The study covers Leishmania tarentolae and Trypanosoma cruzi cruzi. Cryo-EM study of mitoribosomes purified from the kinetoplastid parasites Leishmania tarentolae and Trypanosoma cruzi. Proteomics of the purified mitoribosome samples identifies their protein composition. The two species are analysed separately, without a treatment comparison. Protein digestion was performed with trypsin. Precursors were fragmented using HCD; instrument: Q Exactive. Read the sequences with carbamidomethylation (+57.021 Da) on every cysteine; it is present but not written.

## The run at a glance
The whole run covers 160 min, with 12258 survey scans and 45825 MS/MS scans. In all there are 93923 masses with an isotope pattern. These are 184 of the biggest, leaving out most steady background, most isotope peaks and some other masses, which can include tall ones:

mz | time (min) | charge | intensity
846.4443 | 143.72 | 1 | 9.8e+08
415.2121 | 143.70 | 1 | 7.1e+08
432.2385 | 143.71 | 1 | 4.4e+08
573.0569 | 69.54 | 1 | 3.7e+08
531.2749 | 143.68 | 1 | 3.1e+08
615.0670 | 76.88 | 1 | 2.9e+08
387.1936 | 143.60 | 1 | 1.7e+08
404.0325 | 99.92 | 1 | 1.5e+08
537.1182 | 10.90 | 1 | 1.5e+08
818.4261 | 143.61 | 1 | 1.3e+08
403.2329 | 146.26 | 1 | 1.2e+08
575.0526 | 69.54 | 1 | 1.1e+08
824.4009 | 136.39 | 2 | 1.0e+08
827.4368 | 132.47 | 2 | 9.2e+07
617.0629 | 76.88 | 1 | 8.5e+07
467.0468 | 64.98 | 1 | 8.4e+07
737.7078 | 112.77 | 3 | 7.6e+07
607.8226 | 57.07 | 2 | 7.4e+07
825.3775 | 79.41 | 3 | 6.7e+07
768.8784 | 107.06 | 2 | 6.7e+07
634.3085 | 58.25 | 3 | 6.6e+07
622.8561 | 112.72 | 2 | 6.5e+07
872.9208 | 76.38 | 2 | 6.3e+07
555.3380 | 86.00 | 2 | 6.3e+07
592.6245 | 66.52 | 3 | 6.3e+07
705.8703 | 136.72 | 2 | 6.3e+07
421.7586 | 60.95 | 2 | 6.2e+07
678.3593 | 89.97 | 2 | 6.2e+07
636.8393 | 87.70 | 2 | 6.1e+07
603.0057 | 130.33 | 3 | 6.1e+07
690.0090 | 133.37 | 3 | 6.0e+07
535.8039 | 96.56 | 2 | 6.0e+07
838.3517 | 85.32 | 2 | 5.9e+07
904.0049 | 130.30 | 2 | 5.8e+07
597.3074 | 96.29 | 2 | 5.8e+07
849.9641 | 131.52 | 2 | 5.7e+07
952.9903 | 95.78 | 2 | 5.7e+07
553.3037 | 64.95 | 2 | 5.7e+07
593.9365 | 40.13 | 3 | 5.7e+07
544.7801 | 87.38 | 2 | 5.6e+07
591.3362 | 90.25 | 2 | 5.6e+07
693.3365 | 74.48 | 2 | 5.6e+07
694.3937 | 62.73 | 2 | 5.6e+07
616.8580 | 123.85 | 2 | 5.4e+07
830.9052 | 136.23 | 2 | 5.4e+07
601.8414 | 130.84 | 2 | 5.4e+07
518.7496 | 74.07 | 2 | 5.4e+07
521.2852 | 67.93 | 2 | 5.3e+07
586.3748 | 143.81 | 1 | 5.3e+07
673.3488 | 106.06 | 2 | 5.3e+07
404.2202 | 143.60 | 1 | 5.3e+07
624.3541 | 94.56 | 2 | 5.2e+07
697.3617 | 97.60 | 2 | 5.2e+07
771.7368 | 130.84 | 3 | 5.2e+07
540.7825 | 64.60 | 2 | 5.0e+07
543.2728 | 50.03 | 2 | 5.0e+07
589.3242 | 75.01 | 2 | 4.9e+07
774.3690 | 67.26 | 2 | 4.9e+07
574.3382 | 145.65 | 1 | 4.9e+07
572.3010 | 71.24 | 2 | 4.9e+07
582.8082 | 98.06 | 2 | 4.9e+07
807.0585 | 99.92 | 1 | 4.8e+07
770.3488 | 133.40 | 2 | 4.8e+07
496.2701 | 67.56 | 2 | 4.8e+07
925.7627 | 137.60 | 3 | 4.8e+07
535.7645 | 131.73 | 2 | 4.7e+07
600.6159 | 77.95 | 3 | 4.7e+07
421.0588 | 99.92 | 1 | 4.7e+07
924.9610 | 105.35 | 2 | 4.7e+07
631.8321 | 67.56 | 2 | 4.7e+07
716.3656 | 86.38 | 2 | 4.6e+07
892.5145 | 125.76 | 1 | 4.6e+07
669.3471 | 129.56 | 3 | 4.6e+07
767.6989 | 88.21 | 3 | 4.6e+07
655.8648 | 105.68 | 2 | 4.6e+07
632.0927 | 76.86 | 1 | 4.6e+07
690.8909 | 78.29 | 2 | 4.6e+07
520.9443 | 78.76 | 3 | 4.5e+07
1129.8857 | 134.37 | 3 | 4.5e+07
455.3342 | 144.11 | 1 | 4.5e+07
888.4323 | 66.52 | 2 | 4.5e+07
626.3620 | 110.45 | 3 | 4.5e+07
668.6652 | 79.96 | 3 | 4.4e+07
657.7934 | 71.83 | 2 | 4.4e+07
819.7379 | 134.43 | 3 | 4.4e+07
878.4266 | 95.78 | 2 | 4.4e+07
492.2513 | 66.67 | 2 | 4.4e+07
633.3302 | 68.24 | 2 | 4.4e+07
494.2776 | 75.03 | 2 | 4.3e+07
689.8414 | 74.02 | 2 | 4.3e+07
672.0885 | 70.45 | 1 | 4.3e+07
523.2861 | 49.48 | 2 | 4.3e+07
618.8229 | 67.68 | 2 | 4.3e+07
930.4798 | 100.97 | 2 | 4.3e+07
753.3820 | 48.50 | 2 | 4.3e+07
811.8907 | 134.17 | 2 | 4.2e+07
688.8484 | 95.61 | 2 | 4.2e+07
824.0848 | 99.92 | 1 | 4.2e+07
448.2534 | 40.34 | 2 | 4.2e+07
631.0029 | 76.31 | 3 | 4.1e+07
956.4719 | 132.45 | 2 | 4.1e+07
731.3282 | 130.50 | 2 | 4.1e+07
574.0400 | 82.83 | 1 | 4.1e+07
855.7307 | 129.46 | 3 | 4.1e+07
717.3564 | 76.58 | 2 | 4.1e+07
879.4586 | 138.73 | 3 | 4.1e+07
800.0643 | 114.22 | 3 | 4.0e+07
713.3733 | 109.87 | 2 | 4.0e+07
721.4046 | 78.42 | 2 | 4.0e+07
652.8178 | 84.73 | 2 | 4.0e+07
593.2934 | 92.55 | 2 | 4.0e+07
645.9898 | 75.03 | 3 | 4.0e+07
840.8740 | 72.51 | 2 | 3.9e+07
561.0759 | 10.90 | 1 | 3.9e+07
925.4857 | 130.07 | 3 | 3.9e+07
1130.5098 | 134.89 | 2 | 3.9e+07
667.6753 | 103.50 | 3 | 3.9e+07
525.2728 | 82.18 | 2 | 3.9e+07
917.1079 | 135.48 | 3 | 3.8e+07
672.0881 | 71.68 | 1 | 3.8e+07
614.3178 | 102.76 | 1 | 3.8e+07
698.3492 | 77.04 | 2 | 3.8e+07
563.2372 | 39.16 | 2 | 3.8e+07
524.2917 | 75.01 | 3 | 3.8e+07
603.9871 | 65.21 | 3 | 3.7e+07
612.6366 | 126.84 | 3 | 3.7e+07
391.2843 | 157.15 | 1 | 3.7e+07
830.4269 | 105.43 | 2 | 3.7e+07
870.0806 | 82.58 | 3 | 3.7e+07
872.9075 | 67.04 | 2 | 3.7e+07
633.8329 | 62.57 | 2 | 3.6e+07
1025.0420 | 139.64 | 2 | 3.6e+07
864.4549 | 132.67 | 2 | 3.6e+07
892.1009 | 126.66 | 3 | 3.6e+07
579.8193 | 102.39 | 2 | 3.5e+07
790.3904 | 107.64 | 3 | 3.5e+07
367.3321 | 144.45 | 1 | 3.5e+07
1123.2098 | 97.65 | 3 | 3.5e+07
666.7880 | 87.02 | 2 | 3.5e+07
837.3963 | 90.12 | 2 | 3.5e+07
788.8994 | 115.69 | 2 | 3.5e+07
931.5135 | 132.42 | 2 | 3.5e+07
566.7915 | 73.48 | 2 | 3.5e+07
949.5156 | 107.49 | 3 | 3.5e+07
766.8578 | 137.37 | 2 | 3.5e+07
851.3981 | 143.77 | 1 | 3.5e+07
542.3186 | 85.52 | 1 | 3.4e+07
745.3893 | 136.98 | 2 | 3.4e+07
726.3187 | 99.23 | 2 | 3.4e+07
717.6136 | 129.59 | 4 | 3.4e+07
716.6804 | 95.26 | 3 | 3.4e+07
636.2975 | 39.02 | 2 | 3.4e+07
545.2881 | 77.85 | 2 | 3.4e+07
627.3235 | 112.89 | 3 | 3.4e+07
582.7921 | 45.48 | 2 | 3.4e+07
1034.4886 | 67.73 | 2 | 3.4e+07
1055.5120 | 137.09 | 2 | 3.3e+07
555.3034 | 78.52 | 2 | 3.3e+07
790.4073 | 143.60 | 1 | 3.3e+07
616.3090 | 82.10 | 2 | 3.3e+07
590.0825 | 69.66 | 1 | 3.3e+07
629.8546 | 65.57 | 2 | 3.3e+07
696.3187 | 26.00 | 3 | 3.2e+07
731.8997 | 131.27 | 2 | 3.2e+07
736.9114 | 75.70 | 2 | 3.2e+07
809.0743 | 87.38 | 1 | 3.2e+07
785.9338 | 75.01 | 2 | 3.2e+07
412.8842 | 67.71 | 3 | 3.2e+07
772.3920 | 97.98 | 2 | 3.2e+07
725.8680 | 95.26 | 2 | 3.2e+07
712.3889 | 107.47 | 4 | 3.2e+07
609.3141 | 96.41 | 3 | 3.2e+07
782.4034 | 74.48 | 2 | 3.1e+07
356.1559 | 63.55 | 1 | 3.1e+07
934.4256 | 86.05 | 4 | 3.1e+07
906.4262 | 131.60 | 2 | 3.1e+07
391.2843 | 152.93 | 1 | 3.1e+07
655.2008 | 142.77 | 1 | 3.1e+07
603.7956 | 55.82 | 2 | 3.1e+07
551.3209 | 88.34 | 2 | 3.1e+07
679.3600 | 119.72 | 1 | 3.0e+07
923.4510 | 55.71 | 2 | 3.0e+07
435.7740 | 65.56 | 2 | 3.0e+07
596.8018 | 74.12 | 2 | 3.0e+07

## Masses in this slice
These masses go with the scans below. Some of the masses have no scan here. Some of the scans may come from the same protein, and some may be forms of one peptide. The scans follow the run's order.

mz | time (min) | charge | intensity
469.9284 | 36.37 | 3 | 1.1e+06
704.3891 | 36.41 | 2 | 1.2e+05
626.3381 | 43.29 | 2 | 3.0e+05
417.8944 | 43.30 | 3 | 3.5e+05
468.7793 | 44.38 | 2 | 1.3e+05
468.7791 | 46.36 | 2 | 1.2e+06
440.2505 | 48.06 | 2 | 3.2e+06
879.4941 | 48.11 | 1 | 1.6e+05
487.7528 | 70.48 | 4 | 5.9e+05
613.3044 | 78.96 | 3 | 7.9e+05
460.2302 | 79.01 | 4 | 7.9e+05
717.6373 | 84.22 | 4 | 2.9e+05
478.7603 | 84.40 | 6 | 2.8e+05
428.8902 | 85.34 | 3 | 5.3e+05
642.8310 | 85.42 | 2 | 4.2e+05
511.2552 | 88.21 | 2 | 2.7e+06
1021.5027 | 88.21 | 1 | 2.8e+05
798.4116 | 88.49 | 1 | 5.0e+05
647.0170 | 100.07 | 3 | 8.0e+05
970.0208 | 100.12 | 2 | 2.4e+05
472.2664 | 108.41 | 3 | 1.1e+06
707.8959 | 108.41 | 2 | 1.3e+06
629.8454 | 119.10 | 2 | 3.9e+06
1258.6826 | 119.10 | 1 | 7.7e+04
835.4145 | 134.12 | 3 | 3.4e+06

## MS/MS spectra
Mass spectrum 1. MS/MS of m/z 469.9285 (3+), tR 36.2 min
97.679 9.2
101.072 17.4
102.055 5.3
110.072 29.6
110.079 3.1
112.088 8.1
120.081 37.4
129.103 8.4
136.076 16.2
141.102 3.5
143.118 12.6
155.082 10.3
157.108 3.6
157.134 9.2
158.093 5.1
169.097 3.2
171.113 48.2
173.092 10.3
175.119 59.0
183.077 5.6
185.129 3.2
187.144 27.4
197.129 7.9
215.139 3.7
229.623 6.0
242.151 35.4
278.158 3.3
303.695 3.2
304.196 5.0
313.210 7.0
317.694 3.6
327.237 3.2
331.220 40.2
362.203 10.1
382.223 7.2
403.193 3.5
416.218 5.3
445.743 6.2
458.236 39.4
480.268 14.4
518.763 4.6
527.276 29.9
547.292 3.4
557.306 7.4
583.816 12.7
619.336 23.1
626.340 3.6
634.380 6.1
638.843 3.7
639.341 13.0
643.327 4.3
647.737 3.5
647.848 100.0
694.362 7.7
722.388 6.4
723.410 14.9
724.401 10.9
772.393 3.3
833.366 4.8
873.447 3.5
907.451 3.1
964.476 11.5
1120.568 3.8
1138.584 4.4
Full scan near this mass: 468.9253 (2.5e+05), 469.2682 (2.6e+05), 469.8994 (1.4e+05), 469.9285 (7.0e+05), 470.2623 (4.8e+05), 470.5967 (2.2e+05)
Candidate: IGALYSQKTDRR
Posterior probability: 99%
Other candidates: none found
Protein: Uncharacterized protein (LtaPh_1912651, A0A640KEC3)
Marked peaks:
Imm-Q: 101.072
Imm-R-NH3: 112.088
Imm-Y: 136.076
a2: 143.118
y1-H2O: 157.108
int AL-CO: 157.134
y1-NH3: 158.093
b2: 171.113
y1: 175.119
int AL: 185.129
b3: 242.151
y2-H2O: 313.210
y2: 331.220
y7^2: 445.743
y8-NH3^2: 518.763
y8^2: 527.276
y4: 547.292
y9^2: 583.816
y10^2: 619.336
y11-H2O^2: 638.843
y11^2: 647.848
y7-NH3: 873.447

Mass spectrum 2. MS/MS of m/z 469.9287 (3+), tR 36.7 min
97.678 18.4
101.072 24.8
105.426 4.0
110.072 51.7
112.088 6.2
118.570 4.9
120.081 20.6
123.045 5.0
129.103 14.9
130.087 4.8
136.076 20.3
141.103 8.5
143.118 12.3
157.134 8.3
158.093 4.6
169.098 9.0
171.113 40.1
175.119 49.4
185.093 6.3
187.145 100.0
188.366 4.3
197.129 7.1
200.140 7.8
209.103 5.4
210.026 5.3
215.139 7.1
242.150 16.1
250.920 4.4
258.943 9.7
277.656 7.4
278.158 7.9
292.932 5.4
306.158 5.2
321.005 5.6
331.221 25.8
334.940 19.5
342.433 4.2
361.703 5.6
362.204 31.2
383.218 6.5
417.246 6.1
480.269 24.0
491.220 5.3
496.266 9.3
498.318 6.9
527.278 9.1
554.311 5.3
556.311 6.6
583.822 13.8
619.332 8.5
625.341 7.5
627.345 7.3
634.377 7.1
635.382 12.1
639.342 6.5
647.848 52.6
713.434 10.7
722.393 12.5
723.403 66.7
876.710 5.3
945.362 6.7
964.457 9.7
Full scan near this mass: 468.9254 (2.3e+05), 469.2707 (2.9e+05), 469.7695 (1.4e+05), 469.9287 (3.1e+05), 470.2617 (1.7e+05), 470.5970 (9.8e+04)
The same precursor as scan 1 and at about the same time. The peaks in common include scan 1's b2, b3, y1, y2, y8^2, y9^2, y10^2 and y11^2.
Candidate: IGALYSQKTDRR
Posterior probability: 99%
Other candidates: none found
Protein: Uncharacterized protein (LtaPh_1912651, A0A640KEC3)
Marked peaks:
Imm-Q: 101.072
Imm-R-NH3: 112.088
Imm-Y: 136.076
a2: 143.118
y1-NH3: 158.093
b2: 171.113
y1: 175.119
b3: 242.150
y2: 331.221
y8^2: 527.278
y9^2: 583.822
y10^2: 619.332
y11^2: 647.848

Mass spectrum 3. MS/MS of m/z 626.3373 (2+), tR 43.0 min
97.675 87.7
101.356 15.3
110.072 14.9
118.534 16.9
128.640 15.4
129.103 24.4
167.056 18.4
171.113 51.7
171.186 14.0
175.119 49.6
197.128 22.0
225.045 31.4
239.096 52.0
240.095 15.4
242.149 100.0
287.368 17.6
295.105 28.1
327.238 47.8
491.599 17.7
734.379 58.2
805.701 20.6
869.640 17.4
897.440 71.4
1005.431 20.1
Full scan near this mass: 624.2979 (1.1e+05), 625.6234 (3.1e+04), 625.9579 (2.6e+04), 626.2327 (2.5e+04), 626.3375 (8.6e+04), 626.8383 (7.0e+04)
Compared with scan 1, the neutral mass is about 156.10 Da lighter. Shared peaks include scan 1's b2, b3 and y1.
Candidate: IGALYSQKTDR
Posterior probability: 99%
Other candidates: none found
Protein: Uncharacterized protein (LtaPh_1912651, A0A640KEC3)
Marked peaks:
b2: 171.113
y1: 175.119
b3: 242.149
y6: 734.379
y7: 897.440

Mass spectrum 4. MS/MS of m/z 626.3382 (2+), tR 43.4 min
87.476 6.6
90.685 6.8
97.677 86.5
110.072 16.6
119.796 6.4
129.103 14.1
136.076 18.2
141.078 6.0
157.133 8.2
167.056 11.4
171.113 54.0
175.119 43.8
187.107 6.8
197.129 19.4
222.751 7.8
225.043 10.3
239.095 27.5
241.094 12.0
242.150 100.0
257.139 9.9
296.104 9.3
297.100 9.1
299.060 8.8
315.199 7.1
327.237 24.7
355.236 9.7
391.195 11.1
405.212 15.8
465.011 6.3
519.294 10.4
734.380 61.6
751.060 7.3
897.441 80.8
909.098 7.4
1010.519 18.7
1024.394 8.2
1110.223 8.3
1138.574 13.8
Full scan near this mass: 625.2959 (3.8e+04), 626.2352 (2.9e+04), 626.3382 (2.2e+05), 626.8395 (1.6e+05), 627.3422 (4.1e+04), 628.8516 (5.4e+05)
The same precursor as scan 3 and at about the same time. Recurring here: that scan's b2, b3, y1, y6 and y7.
Candidate: IGALYSQKTDR
Posterior probability: 99%
Other candidates: none found
Protein: Uncharacterized protein (LtaPh_1912651, A0A640KEC3)
Marked peaks:
Imm-Y: 136.076
b2: 171.113
y1: 175.119
b3: 242.150
a4: 327.237
b4: 355.236
y3: 391.195
int GALY: 405.212
y4: 519.294
y6: 734.380
y7: 897.441
y8: 1010.519
y10: 1138.574

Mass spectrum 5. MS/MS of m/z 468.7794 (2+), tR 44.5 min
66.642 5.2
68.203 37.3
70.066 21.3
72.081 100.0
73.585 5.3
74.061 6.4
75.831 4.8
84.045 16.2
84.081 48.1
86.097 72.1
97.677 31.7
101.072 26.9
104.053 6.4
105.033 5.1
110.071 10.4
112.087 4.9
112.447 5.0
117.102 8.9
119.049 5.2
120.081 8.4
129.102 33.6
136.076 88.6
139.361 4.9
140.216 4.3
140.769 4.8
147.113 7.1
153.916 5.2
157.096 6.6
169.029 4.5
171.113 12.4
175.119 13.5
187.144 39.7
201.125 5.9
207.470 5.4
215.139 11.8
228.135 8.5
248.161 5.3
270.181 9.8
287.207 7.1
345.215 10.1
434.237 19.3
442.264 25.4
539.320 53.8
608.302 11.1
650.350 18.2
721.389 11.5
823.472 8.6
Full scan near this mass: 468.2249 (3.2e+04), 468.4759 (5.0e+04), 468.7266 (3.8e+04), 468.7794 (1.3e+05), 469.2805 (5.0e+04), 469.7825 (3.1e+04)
Candidate: LGVQPPPTK
Posterior probability: 99%
Other candidates: none found
Protein: Uncharacterized protein (LtaPh_1912651, A0A640KEC3)
Marked peaks:
Imm-P: 70.066
Imm-V: 72.081
Imm-T: 74.061
Imm-Q-NH3: 84.045
Imm-K-NH3: 84.081
Imm-L/I: 86.097
Imm-Q: 101.072
y1-H2O: 129.102
y1: 147.113
b2: 171.113
y2: 248.161
b3: 270.181
y3: 345.215
y4: 442.264
y5: 539.320
y6-NH3: 650.350
y8: 823.472

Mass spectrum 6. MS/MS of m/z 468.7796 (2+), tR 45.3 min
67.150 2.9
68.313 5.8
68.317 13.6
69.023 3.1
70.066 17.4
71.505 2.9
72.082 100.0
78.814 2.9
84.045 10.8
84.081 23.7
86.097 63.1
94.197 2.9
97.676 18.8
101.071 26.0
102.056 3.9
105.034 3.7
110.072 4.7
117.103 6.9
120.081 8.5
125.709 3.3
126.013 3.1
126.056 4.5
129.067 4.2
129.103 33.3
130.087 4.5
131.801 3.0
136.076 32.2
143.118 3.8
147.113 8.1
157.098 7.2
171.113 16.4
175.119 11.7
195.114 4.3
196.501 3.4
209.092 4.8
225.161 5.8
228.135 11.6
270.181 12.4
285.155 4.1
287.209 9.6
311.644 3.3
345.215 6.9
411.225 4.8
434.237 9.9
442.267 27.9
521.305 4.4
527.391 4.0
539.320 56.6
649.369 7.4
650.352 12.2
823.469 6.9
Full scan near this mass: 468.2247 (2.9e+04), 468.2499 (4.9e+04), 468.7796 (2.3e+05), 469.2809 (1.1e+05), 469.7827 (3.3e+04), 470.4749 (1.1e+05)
The same precursor as scan 5. Shared peaks include that scan's b2, b3, y1, y3, y4, y5 and y8.
Candidate: LGVQPPPTK
Posterior probability: 99%
Other candidates: none found
Protein: Uncharacterized protein (LtaPh_1912651, A0A640KEC3)
Marked peaks:
Imm-P: 70.066
Imm-V: 72.082
Imm-Q-NH3: 84.045
Imm-K-NH3: 84.081
Imm-L/I: 86.097
Imm-Q: 101.071
y1-H2O: 129.103
y1-NH3: 130.087
a2: 143.118
y1: 147.113
int GV: 157.098
b2: 171.113
int PP: 195.114
int VQ: 228.135
b3: 270.181
int GVQ: 285.155
y3: 345.215
y4: 442.267
y5-H2O: 521.305
y5: 539.320
y6-H2O: 649.369
y6-NH3: 650.352
y8: 823.469

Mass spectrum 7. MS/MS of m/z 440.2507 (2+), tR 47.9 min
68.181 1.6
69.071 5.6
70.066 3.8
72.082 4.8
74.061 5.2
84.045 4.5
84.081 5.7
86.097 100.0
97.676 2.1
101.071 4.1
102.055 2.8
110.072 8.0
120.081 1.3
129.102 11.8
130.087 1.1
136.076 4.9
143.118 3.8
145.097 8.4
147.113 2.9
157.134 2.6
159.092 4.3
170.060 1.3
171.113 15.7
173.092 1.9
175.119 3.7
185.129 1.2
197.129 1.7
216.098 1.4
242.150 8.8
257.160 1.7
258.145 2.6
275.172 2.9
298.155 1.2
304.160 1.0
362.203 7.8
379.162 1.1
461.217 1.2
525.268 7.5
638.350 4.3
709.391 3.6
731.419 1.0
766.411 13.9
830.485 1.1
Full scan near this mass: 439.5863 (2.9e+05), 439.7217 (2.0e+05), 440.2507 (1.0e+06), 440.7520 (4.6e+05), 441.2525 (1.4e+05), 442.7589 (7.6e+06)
Relative to scan 3, the neutral mass is about 372.17 Da lighter. Recurring here: scan 3's b2 and b3. Shifted by that mass: that scan's y6 to 362.203 (y3 here), y7 to 525.268 (y4 here).
Candidate: IGALYSQK
Posterior probability: 99%
Other candidates: none found
Protein: Uncharacterized protein (LtaPh_1912651, A0A640KEC3)
Marked peaks:
Imm-Q-NH3: 84.045
Imm-K-NH3: 84.081
Imm-L/I: 86.097
Imm-Q: 101.071
y1-H2O: 129.102
y1-NH3: 130.087
Imm-Y: 136.076
a2: 143.118
y1: 147.113
int AL-CO: 157.134
b2: 171.113
int AL: 185.129
int SQ: 216.098
b3: 242.150
y2-H2O: 257.160
y2-NH3: 258.145
y2: 275.172
y3: 362.203
int YSQ: 379.162
y4: 525.268
y5: 638.350
y6: 709.391
y7: 766.411

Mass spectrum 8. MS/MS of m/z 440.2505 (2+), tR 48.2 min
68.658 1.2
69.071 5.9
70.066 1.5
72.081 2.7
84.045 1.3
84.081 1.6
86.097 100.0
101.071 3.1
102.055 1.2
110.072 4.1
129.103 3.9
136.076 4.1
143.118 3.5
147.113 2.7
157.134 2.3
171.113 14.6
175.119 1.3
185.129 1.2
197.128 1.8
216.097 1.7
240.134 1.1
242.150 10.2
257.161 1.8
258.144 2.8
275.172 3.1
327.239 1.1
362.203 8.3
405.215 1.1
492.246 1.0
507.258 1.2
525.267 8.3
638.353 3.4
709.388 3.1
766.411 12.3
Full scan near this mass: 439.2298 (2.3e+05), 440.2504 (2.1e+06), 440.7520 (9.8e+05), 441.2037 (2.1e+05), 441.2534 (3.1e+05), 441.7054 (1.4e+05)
Same precursor as scan 7 and at about the same time. Recurring here: that scan's b3, y1, y2, y3, y4, y5, y6 and y7.
Candidate: IGALYSQK
Posterior probability: 99%
Other candidates: none found
Protein: Uncharacterized protein (LtaPh_1912651, A0A640KEC3)
Marked peaks:
Imm-Q-NH3: 84.045
Imm-K-NH3: 84.081
Imm-L/I: 86.097
Imm-Q: 101.071
y1-H2O: 129.103
Imm-Y: 136.076
a2: 143.118
y1: 147.113
int AL-CO: 157.134
b2: 171.113
int AL: 185.129
int SQ: 216.097
b3: 242.150
y2-H2O: 257.161
y2-NH3: 258.144
y2: 275.172
y3: 362.203
int GALY: 405.215
int LYSQ: 492.246
y4-H2O: 507.258
y4: 525.267
y5: 638.353
y6: 709.388
y7: 766.411

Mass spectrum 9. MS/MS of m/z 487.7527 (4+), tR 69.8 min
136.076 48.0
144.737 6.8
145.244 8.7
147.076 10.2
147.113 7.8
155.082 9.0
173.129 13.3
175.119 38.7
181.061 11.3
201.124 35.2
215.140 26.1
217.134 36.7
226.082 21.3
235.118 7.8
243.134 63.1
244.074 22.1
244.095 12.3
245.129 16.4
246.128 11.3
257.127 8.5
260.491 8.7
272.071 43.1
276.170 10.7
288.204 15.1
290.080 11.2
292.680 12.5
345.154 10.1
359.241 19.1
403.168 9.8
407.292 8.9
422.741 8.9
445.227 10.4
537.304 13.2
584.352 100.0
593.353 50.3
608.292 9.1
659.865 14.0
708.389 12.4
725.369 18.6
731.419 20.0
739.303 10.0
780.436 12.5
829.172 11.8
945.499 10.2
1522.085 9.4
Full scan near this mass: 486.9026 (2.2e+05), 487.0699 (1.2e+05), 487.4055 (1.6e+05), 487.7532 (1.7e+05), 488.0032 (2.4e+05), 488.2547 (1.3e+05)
Candidate: ECIEVPFKGGTHPHAIR
Posterior probability: 99%
Other candidates: none found
Protein: Uncharacterized protein (LtaPh_1912651, A0A640KEC3)
Marked peaks:
y1: 175.119
b2-H2O: 272.071
y2: 288.204
b2: 290.080
y3: 359.241
b3: 403.168
y10^2: 537.304
y5: 593.353
y9: 945.499

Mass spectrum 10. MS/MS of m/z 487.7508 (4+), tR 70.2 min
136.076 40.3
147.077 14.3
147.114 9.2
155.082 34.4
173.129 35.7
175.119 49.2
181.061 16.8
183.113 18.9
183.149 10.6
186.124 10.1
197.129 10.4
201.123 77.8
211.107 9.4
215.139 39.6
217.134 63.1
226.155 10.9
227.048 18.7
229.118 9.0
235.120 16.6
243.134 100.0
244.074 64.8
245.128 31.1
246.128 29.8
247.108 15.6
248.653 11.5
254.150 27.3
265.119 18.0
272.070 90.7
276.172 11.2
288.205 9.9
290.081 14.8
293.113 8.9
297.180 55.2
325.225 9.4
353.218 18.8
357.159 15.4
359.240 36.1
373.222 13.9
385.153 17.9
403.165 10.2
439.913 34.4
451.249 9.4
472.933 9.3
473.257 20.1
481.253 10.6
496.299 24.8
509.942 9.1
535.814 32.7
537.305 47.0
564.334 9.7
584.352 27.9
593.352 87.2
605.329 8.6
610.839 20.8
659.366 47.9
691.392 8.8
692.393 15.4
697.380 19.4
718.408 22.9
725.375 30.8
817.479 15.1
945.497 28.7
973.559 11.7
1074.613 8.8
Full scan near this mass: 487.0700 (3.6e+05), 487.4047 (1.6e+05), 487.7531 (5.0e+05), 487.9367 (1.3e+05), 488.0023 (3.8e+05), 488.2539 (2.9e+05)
The same precursor as scan 9 and at about the same time. Recurring here: scan 9's b2, b3, y1, y2, y3, y5, y9 and y10^2.
Candidate: ECIEVPFKGGTHPHAIR
Posterior probability: 99%
Other candidates: none found
Protein: Uncharacterized protein (LtaPh_1912651, A0A640KEC3)
Marked peaks:
y1: 175.119
y4^2: 248.653
b2-H2O: 272.070
y2: 288.205
b2: 290.081
y5^2: 297.180
y3: 359.240
int PFK: 373.222
b3-H2O: 385.153
b3: 403.165
y12^3: 439.913
y13^3: 472.933
y9^2: 473.257
y4: 496.299
y10^2: 537.305
y5: 593.352
y11^2: 610.839
y12^2: 659.366
y9: 945.497

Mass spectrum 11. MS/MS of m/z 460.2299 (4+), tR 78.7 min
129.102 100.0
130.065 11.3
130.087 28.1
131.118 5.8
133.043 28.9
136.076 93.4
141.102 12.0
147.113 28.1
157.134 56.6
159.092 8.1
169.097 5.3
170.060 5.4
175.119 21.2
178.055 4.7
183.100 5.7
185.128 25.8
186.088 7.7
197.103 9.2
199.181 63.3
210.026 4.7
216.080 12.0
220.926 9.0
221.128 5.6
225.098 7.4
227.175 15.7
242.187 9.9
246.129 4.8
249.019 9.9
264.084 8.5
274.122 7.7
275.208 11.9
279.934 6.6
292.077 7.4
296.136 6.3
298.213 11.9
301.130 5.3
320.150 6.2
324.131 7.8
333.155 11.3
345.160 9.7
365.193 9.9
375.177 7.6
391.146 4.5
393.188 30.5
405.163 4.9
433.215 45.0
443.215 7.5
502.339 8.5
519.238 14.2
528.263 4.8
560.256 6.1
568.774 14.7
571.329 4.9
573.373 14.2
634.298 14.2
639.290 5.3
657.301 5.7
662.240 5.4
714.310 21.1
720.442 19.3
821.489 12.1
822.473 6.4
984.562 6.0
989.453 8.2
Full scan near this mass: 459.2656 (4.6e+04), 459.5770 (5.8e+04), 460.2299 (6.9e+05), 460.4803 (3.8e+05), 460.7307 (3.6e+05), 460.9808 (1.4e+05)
Candidate: IIALCMVGDHREHMR
Posterior probability: 99%
Other candidates: none found
Protein: Uncharacterized protein (LtaPh_1912651, A0A640KEC3)
Marked peaks:
Imm-C(cam): 133.043
y1: 175.119
a2: 199.181
b2: 227.175
b3: 298.213
int ALC: 345.160
int CMV: 391.146
int LCM: 405.163
y6^2: 433.215
y3: 443.215
y8^2: 519.238
y9-NH3^2: 560.256
y9^2: 568.774
b5: 571.329
y10^2: 634.298
y11^2: 714.310

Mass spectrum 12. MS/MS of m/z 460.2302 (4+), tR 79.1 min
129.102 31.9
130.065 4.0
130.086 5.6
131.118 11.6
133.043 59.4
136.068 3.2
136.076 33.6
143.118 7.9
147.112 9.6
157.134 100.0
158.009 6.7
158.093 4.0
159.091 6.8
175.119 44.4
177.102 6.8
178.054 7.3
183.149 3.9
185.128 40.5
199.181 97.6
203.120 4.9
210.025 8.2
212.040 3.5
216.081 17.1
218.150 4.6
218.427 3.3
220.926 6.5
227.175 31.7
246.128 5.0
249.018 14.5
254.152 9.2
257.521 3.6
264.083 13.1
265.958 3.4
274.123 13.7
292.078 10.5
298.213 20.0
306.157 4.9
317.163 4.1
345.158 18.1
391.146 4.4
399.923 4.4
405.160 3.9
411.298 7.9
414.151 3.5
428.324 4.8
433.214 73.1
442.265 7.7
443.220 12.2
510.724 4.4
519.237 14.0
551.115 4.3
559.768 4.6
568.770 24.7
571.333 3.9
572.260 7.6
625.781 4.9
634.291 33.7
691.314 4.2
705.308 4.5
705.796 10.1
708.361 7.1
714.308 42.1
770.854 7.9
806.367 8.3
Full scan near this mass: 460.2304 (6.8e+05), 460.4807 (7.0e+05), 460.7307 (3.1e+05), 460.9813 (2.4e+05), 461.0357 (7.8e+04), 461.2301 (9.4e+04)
Same precursor as scan 11 and at about the same time. Shared peaks include that scan's b5, y1, y3, y6^2, y8^2, y9^2, y10^2 and y11^2.
Candidate: IIALCMVGDHREHMR
Posterior probability: 99%
Other candidates: none found
Protein: Uncharacterized protein (LtaPh_1912651, A0A640KEC3)
Marked peaks:
Imm-C(cam): 133.043
int IA-CO: 157.134
y1-NH3: 158.093
y1: 175.119
int IA: 185.128
a2: 199.181
b2: 227.175
int LC-CO: 246.128
int CM-CO: 264.083
int LC: 274.123
int CM: 292.078
b3: 298.213
y2: 306.157
int ALC: 345.158
int CMV: 391.146
int LCM: 405.160
b4: 411.298
y6^2: 433.214
y3: 443.220
y8-NH3^2: 510.724
y8^2: 519.237
y9-H2O^2: 559.768
y9^2: 568.770
b5: 571.333
y4: 572.260
y10-NH3^2: 625.781
y10^2: 634.291
y11-H2O^2: 705.308
y11-NH3^2: 705.796
y11^2: 714.308
y12^2: 770.854
y13^2: 806.367

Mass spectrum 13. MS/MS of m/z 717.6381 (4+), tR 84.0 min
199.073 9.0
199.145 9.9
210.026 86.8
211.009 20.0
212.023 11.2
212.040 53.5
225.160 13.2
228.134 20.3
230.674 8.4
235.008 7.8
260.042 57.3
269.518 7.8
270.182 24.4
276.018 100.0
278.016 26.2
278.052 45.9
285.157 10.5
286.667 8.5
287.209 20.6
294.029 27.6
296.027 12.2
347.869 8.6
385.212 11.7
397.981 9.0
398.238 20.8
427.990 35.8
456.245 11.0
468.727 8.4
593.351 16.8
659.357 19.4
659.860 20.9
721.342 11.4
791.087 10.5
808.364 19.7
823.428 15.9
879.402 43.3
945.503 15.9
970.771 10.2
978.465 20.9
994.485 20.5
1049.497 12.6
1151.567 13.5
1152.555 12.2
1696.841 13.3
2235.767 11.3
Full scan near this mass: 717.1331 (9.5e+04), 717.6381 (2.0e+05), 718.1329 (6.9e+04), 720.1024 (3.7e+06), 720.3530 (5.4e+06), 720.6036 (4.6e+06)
Candidate: LGVQPPPTKECIEVPFKGGTHPHAIR via the M+2 peak
Posterior probability: 90%
Other candidates: none found
Protein: Uncharacterized protein (LtaPh_1912651, A0A640KEC3)
Marked peaks:
b3: 270.182
b4: 398.238
y5: 593.351
y12^2: 659.357
y12^2+i: 659.860
y21^3: 791.087
b15^2: 823.428
y9: 945.503

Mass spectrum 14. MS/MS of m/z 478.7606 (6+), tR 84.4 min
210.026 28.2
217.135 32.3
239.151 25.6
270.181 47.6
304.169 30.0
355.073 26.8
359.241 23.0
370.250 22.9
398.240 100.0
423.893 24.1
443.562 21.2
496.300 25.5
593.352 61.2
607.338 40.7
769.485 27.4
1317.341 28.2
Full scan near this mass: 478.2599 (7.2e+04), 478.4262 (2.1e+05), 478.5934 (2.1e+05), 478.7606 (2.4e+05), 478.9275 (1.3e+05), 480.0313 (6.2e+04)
Candidate: LGVQPPPTKECIEVPFKGGTHPHAIR via the M+2 peak
Posterior probability: 60%
Other candidates: something unlisted [40%]
Protein: Uncharacterized protein (LtaPh_1912651, A0A640KEC3), if the peptide is right
Marked peaks:
b3: 270.181
y3: 359.241
b4: 398.240
y4: 496.300
y5: 593.352

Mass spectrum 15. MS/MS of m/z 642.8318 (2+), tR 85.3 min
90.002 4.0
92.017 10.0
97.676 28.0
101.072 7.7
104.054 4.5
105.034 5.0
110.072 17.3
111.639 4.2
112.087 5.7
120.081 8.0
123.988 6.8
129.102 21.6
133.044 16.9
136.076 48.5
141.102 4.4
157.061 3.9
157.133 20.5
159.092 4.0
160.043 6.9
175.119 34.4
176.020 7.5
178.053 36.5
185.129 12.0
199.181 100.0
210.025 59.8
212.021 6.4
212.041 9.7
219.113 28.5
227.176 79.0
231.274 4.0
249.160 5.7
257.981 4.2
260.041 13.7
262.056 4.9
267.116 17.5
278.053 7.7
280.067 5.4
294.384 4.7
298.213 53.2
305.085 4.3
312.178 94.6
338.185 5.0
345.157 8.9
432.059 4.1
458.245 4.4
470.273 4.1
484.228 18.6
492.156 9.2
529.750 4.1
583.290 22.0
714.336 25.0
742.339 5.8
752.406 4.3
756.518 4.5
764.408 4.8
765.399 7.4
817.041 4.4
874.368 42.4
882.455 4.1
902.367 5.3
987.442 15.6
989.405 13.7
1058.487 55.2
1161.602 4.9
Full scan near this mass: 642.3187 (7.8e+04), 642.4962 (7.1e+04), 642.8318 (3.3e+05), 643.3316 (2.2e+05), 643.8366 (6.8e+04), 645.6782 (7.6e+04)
Compared with scan 11, this peptide measures about 553.24 Da lighter. Shared peaks include that scan's b2, b3 and y1.
Candidate: IIALCMVGDHR
Posterior probability: 99%
Other candidates: none found
Protein: Uncharacterized protein (LtaPh_1912651, A0A640KEC3)
Marked peaks:
Imm-M: 104.054
Imm-H: 110.072
Imm-R-NH3: 112.087
Imm-C(cam): 133.044
int IA-CO: 157.133
y1: 175.119
int IA: 185.129
a2: 199.181
b2: 227.176
b3: 298.213
y2: 312.178
int ALC: 345.157
int IALC: 458.245
y4: 484.228
y9^2: 529.750
y5: 583.290
y6: 714.336
y7: 874.368
y8: 987.442
y9: 1058.487

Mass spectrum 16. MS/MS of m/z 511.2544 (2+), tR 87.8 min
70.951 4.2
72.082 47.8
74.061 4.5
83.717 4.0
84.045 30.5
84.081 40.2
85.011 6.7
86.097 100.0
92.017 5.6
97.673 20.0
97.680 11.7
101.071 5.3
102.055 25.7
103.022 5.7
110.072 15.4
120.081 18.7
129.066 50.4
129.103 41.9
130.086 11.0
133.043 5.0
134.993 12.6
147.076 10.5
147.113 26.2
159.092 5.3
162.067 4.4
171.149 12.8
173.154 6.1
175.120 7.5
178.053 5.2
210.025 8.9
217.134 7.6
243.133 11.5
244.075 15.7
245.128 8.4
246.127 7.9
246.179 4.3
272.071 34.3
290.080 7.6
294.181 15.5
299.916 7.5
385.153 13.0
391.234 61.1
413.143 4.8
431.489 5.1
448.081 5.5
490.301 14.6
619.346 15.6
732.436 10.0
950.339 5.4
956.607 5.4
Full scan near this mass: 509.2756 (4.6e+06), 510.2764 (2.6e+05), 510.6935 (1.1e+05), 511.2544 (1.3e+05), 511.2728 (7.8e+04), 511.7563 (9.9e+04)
Candidate: ECIEVPFK
Posterior probability: 99%
Other candidates: none found
Protein: Uncharacterized protein (LtaPh_1912651, A0A640KEC3)
Marked peaks:
Imm-V: 72.082
Imm-E-H2O: 84.045
Imm-K-NH3: 84.081
Imm-L/I: 86.097
a1: 102.055
Imm-F: 120.081
y1-H2O: 129.103
y1-NH3: 130.086
Imm-C(cam): 133.043
y1: 147.113
int PF-CO: 217.134
int IE: 243.133
int PF: 245.128
b2-H2O: 272.071
b2: 290.080
y2: 294.181
b3-H2O: 385.153
y3: 391.234
y4: 490.301
y5: 619.346
y6: 732.436

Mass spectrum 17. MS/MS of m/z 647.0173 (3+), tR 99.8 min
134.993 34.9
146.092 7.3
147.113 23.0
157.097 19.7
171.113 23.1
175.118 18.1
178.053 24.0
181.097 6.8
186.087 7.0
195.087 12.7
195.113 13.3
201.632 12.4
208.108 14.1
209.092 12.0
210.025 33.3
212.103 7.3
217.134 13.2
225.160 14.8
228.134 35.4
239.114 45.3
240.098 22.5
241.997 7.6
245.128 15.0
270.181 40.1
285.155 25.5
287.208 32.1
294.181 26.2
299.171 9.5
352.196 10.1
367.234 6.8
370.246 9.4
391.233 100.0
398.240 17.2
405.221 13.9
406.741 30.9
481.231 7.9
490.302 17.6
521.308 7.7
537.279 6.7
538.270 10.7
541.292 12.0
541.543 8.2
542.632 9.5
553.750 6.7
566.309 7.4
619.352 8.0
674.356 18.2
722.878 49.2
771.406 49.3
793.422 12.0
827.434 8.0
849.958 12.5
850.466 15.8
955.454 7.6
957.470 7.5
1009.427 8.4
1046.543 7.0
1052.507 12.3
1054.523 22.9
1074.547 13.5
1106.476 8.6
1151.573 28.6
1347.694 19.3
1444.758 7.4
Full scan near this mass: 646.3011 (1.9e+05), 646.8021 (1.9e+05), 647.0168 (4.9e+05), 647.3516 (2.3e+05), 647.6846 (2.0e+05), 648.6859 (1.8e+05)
Relative to scan 16, this peptide measures about 917.54 Da heavier. Recurring here: scan 16's y1, y2, y3 and y4.
Candidate: LGVQPPPTKECIEVPFK
Posterior probability: 99%
Other candidates: none found
Protein: Uncharacterized protein (LtaPh_1912651, A0A640KEC3)
Marked peaks:
y1: 147.113
b2: 171.113
b3: 270.181
int GVQ: 285.155
y2: 294.181
a4: 370.246
y3: 391.233
b4: 398.240
y4: 490.302
int PPPTK: 521.308
y11^2: 674.356
y12^2: 722.878
y13^2: 771.406
y11: 1347.694
y12: 1444.758

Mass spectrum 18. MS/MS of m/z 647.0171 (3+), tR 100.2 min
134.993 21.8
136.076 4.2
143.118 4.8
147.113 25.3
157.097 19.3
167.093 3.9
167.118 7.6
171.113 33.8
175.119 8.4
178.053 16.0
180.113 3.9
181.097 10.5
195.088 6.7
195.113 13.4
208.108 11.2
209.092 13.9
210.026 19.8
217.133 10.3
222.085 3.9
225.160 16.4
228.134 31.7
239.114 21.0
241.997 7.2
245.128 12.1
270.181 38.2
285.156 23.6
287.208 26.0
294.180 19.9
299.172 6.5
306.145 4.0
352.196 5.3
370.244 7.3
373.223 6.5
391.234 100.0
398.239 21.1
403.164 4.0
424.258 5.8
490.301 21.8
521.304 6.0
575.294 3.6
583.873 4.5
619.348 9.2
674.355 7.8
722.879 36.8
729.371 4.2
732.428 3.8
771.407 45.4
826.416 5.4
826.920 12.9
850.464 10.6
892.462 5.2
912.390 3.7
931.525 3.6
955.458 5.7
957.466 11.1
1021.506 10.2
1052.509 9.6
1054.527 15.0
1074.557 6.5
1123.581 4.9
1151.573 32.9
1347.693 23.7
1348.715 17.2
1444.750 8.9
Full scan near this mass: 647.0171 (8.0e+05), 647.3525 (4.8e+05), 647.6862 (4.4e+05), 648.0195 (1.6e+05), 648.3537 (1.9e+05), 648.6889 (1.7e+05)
The same precursor as scan 17 and at about the same time. The peaks in common include that scan's y2, y3, y4, y11, y11^2, y12, y12^2 and y13^2.
Candidate: LGVQPPPTKECIEVPFK
Posterior probability: 99%
Other candidates: none found
Protein: Uncharacterized protein (LtaPh_1912651, A0A640KEC3)
Marked peaks:
a2: 143.118
y1: 147.113
int GV: 157.097
int PP-CO: 167.118
b2: 171.113
int PP: 195.113
int PF-CO: 217.133
int VQ: 228.134
int PF: 245.128
b3: 270.181
int GVQ: 285.156
y2: 294.180
a4: 370.244
y3-H2O: 373.223
y3: 391.234
b4: 398.239
int ECI: 403.164
int PPTK: 424.258
y4: 490.301
int PPPTK: 521.304
y9^2: 575.294
y5: 619.348
y11^2: 674.355
y12^2: 722.879
y6: 732.428
y13^2: 771.407
y14-NH3^2: 826.920
y7: 892.462
y8: 1021.506
y11: 1347.693
y12: 1444.750

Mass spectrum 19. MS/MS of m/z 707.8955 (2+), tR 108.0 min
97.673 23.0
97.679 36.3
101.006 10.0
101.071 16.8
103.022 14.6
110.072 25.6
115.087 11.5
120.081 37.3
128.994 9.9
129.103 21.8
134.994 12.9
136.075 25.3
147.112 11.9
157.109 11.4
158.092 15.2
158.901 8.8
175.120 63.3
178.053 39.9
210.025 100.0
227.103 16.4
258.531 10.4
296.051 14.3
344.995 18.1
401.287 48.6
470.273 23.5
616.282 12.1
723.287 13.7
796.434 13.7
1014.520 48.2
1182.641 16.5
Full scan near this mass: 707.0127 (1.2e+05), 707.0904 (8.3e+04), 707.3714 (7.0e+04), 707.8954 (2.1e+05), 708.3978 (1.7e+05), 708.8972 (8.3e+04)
Candidate: RMAQELGLDLIR
Posterior probability: 90%
Other candidates: none found
Protein: Uncharacterized protein (LtaPh_1912651, A0A640KEC3)
Marked peaks:
Imm-Q: 101.071
y1-H2O: 157.109
y1-NH3: 158.092
y1: 175.120
y3: 401.287
b5: 616.282
b9: 1014.520

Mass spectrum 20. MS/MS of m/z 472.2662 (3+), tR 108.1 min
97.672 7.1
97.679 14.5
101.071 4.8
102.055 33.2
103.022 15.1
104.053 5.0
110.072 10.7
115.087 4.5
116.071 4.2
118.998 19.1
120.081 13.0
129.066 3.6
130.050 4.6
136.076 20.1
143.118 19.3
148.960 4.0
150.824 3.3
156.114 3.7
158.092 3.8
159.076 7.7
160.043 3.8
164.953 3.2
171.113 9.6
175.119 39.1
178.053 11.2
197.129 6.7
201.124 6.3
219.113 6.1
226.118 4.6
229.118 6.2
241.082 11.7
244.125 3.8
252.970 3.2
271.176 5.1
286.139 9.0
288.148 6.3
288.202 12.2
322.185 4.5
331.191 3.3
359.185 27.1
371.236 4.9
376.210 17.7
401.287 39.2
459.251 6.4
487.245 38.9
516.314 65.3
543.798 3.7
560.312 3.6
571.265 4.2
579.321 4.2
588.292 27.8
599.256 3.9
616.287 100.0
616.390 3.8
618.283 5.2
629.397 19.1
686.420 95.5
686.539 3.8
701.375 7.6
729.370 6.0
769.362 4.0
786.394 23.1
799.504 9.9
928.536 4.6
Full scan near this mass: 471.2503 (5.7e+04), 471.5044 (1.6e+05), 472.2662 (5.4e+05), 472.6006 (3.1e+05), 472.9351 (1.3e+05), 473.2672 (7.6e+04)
Same neutral mass as scan 19, in a different charge state and at about the same time. Shared peaks include that scan's b5, y1 and y3.
Candidate: RMAQELGLDLIR
Posterior probability: 99%
Other candidates: none found
Protein: Uncharacterized protein (LtaPh_1912651, A0A640KEC3)
Marked peaks:
Imm-Q: 101.071
Imm-E: 102.055
Imm-M: 104.053
int LG-CO: 143.118
y1-NH3: 158.092
int LG: 171.113
y1: 175.119
int LD-CO: 201.124
int LD: 229.118
b4^2: 244.125
y2-NH3: 271.176
int GLD: 286.139
b2: 288.148
y2: 288.202
a3: 331.191
b3: 359.185
y3: 401.287
a4: 459.251
b4: 487.245
y4: 516.314
a5: 588.292
b5-NH3: 599.256
b5: 616.287
y5: 629.397
y6: 686.420
a6: 701.375
b6: 729.370
b7-NH3: 769.362
b7: 786.394
y7: 799.504

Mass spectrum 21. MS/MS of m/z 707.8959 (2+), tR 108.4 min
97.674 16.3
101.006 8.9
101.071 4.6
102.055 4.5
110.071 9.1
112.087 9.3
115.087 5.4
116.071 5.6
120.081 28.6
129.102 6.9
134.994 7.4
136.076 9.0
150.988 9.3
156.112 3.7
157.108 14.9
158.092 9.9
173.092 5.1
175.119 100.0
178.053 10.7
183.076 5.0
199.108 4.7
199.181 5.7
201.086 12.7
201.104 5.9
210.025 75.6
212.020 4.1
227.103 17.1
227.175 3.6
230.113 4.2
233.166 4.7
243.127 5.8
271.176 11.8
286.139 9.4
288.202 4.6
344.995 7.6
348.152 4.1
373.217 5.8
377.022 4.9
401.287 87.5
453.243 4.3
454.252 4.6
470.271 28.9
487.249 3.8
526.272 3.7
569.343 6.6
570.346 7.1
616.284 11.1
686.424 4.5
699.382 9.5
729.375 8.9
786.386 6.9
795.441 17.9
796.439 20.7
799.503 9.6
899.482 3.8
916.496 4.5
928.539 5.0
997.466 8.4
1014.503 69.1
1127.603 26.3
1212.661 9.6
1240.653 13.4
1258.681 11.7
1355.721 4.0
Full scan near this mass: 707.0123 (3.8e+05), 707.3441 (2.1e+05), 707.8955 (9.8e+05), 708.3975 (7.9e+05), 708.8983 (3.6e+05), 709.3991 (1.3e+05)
The same neutral mass as scan 20, in a different charge state and at about the same time. Recurring here: scan 20's b5, b6, b7, y1, y2, y3, y6 and y7.
Candidate: RMAQELGLDLIR
Posterior probability: 99%
Other candidates: none found
Protein: Uncharacterized protein (LtaPh_1912651, A0A640KEC3)
Marked peaks:
Imm-Q: 101.071
Imm-E: 102.055
Imm-R-NH3: 112.087
y1-H2O: 157.108
y1-NH3: 158.092
y1: 175.119
int LI-CO: 199.181
int LI: 227.175
y2-NH3: 271.176
int GLD: 286.139
y2: 288.202
y3: 401.287
b4: 487.249
b5: 616.284
y6: 686.424
p-NH3^2: 699.382
b6: 729.375
b7: 786.386
y7: 799.503
b8: 899.482
y8: 928.539
b9-NH3: 997.466
b9: 1014.503
b10: 1127.603
b11: 1240.653
y11: 1258.681
Likely co-fragmented peptide: EAFLTQMNASETPEVPPTR [z=3] - b2 201.086, b3 348.152, y3 373.217, y4 470.271, y5 569.343, y7 795.441

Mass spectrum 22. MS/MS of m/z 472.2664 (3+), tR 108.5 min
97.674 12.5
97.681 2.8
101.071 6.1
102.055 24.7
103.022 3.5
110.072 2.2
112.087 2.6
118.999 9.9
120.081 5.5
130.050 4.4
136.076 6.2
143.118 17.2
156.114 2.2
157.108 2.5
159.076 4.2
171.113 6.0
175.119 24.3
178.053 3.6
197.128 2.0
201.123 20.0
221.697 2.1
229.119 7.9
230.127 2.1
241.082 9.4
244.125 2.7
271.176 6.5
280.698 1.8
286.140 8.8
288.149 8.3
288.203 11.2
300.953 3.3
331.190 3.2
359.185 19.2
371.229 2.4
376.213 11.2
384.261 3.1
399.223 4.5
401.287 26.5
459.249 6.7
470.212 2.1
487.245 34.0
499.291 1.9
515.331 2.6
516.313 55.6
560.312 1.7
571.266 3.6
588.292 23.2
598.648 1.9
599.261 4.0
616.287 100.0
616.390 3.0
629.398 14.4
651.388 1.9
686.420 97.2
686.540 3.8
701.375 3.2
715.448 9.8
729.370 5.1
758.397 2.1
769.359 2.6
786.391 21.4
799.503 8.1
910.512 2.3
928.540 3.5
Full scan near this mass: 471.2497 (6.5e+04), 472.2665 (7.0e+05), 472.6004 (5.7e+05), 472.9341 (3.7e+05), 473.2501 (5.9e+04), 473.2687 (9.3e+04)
The same neutral mass as scan 21, at another charge and at about the same time. The peaks in common include that scan's b6, b7, y1, y2, y3, y6, y7 and y8.
Candidate: RMAQELGLDLIR
Posterior probability: 99%
Other candidates: none found
Protein: Uncharacterized protein (LtaPh_1912651, A0A640KEC3)
Marked peaks:
Imm-Q: 101.071
Imm-E: 102.055
Imm-R-NH3: 112.087
int LG-CO: 143.118
y1-H2O: 157.108
int LG: 171.113
y1: 175.119
int LD-CO: 201.123
int LD: 229.119
b4^2: 244.125
y2-NH3: 271.176
int GLD: 286.140
b2: 288.149
y2: 288.203
a3: 331.190
b3: 359.185
y3-NH3: 384.261
int LGLD: 399.223
y3: 401.287
a4: 459.249
b4-NH3: 470.212
b4: 487.245
y4-NH3: 499.291
y4: 516.313
a5: 588.292
b5-NH3: 599.261
b5: 616.287
y5: 629.398
y6: 686.420
a6: 701.375
b6: 729.370
a7: 758.397
b7-NH3: 769.359
b7: 786.391
y7: 799.503
y8: 928.540

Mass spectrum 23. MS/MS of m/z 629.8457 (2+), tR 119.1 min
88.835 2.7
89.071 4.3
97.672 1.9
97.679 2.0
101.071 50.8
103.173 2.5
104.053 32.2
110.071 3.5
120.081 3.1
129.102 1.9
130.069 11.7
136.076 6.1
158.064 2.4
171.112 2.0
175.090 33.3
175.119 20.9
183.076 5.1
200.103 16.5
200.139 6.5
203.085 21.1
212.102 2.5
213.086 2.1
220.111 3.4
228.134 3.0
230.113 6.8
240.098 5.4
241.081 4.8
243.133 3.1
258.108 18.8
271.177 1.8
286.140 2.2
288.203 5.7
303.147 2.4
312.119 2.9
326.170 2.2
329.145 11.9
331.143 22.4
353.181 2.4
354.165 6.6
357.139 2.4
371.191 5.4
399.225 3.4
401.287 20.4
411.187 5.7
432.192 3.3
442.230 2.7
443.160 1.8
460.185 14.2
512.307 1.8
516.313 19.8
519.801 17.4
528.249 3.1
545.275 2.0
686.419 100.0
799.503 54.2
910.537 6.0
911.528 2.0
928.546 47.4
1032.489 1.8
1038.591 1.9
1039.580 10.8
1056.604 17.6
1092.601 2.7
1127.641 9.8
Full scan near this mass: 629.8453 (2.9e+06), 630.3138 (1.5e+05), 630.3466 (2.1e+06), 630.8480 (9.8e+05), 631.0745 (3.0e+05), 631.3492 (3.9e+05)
Compared with scan 19, the neutral mass is about 156.10 Da lighter. Recurring here: scan 19's y1 and y3. Shifted by that mass: that scan's b5 to 460.185 (b4 here).
Candidate: MAQELGLDLIR
Posterior probability: 99%
Other candidates: none found
Protein: Uncharacterized protein (LtaPh_1912651, A0A640KEC3)
Marked peaks:
Imm-Q: 101.071
Imm-M: 104.053
int LG: 171.112
a2: 175.090
y1: 175.119
int AQ: 200.103
b2: 203.085
int QE-CO: 230.113
int QE-H2O: 240.098
int EL: 243.133
int QE: 258.108
y2-NH3: 271.177
int GLD: 286.140
y2: 288.203
a3: 303.147
int AQE: 329.145
b3: 331.143
int QEL-H2O: 353.181
int QEL: 371.191
int LGLD: 399.225
y3: 401.287
a4: 432.192
int AQEL: 442.230
b4-NH3: 443.160
b4: 460.185
y4: 516.313
y9-H2O^2: 519.801
y6: 686.419
y7: 799.503
y8-H2O: 910.537
y8-NH3: 911.528
y8: 928.546
y9-H2O: 1038.591
y9-NH3: 1039.580
y9: 1056.604
y10: 1127.641

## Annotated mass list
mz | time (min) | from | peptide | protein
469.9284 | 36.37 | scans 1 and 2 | IGALYSQKTDRR | Uncharacterized protein (A0A640KEC3)
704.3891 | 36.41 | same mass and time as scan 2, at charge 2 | IGALYSQKTDRR | Uncharacterized protein (A0A640KEC3)
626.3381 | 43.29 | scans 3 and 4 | IGALYSQKTDR | Uncharacterized protein (A0A640KEC3)
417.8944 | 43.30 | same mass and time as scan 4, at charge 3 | IGALYSQKTDR | Uncharacterized protein (A0A640KEC3)
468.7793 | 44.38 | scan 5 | LGVQPPPTK | Uncharacterized protein (A0A640KEC3)
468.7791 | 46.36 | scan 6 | LGVQPPPTK | Uncharacterized protein (A0A640KEC3)
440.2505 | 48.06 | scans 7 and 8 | IGALYSQK | Uncharacterized protein (A0A640KEC3)
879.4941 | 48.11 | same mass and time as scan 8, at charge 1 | IGALYSQK | Uncharacterized protein (A0A640KEC3)
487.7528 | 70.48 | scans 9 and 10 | ECIEVPFKGGTHPHAIR | Uncharacterized protein (A0A640KEC3)
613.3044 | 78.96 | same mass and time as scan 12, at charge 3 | IIALCMVGDHREHMR | Uncharacterized protein (A0A640KEC3)
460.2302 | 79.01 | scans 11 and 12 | IIALCMVGDHREHMR | Uncharacterized protein (A0A640KEC3)
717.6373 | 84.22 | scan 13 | LGVQPPPTKECIEVPFKGGTHPHAIR via the M+2 peak | Uncharacterized protein (A0A640KEC3)
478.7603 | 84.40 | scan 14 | LGVQPPPTKECIEVPFKGGTHPHAIR via the M+2 peak (uncertain) | Uncharacterized protein (A0A640KEC3), if the peptide is right
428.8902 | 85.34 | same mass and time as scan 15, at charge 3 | IIALCMVGDHR | Uncharacterized protein (A0A640KEC3)
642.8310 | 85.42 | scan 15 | IIALCMVGDHR | Uncharacterized protein (A0A640KEC3)
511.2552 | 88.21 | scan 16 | ECIEVPFK | Uncharacterized protein (A0A640KEC3)
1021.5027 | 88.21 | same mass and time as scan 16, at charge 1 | ECIEVPFK | Uncharacterized protein (A0A640KEC3)
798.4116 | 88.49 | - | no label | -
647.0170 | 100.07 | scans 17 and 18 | LGVQPPPTKECIEVPFK | Uncharacterized protein (A0A640KEC3)
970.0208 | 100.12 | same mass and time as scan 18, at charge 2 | LGVQPPPTKECIEVPFK | Uncharacterized protein (A0A640KEC3)
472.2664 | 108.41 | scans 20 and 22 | RMAQELGLDLIR | Uncharacterized protein (A0A640KEC3)
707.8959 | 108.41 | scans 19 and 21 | RMAQELGLDLIR | Uncharacterized protein (A0A640KEC3)
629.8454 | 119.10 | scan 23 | MAQELGLDLIR | Uncharacterized protein (A0A640KEC3)
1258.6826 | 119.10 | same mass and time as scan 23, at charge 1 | MAQELGLDLIR | Uncharacterized protein (A0A640KEC3)
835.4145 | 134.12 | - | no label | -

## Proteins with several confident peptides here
- Scans 1, 2, 3, 4, 5, 6, 7, 8, 9, 10, 11, 12, 13, 15, 16, 17, 18, 19, 20, 21, 22 and 23: 12 peptides of Uncharacterized protein (LtaPh_1912651, A0A640KEC3). These scans cover residues 562-600 and 610-635 of its 915 residues. Scan 14 may belong here too.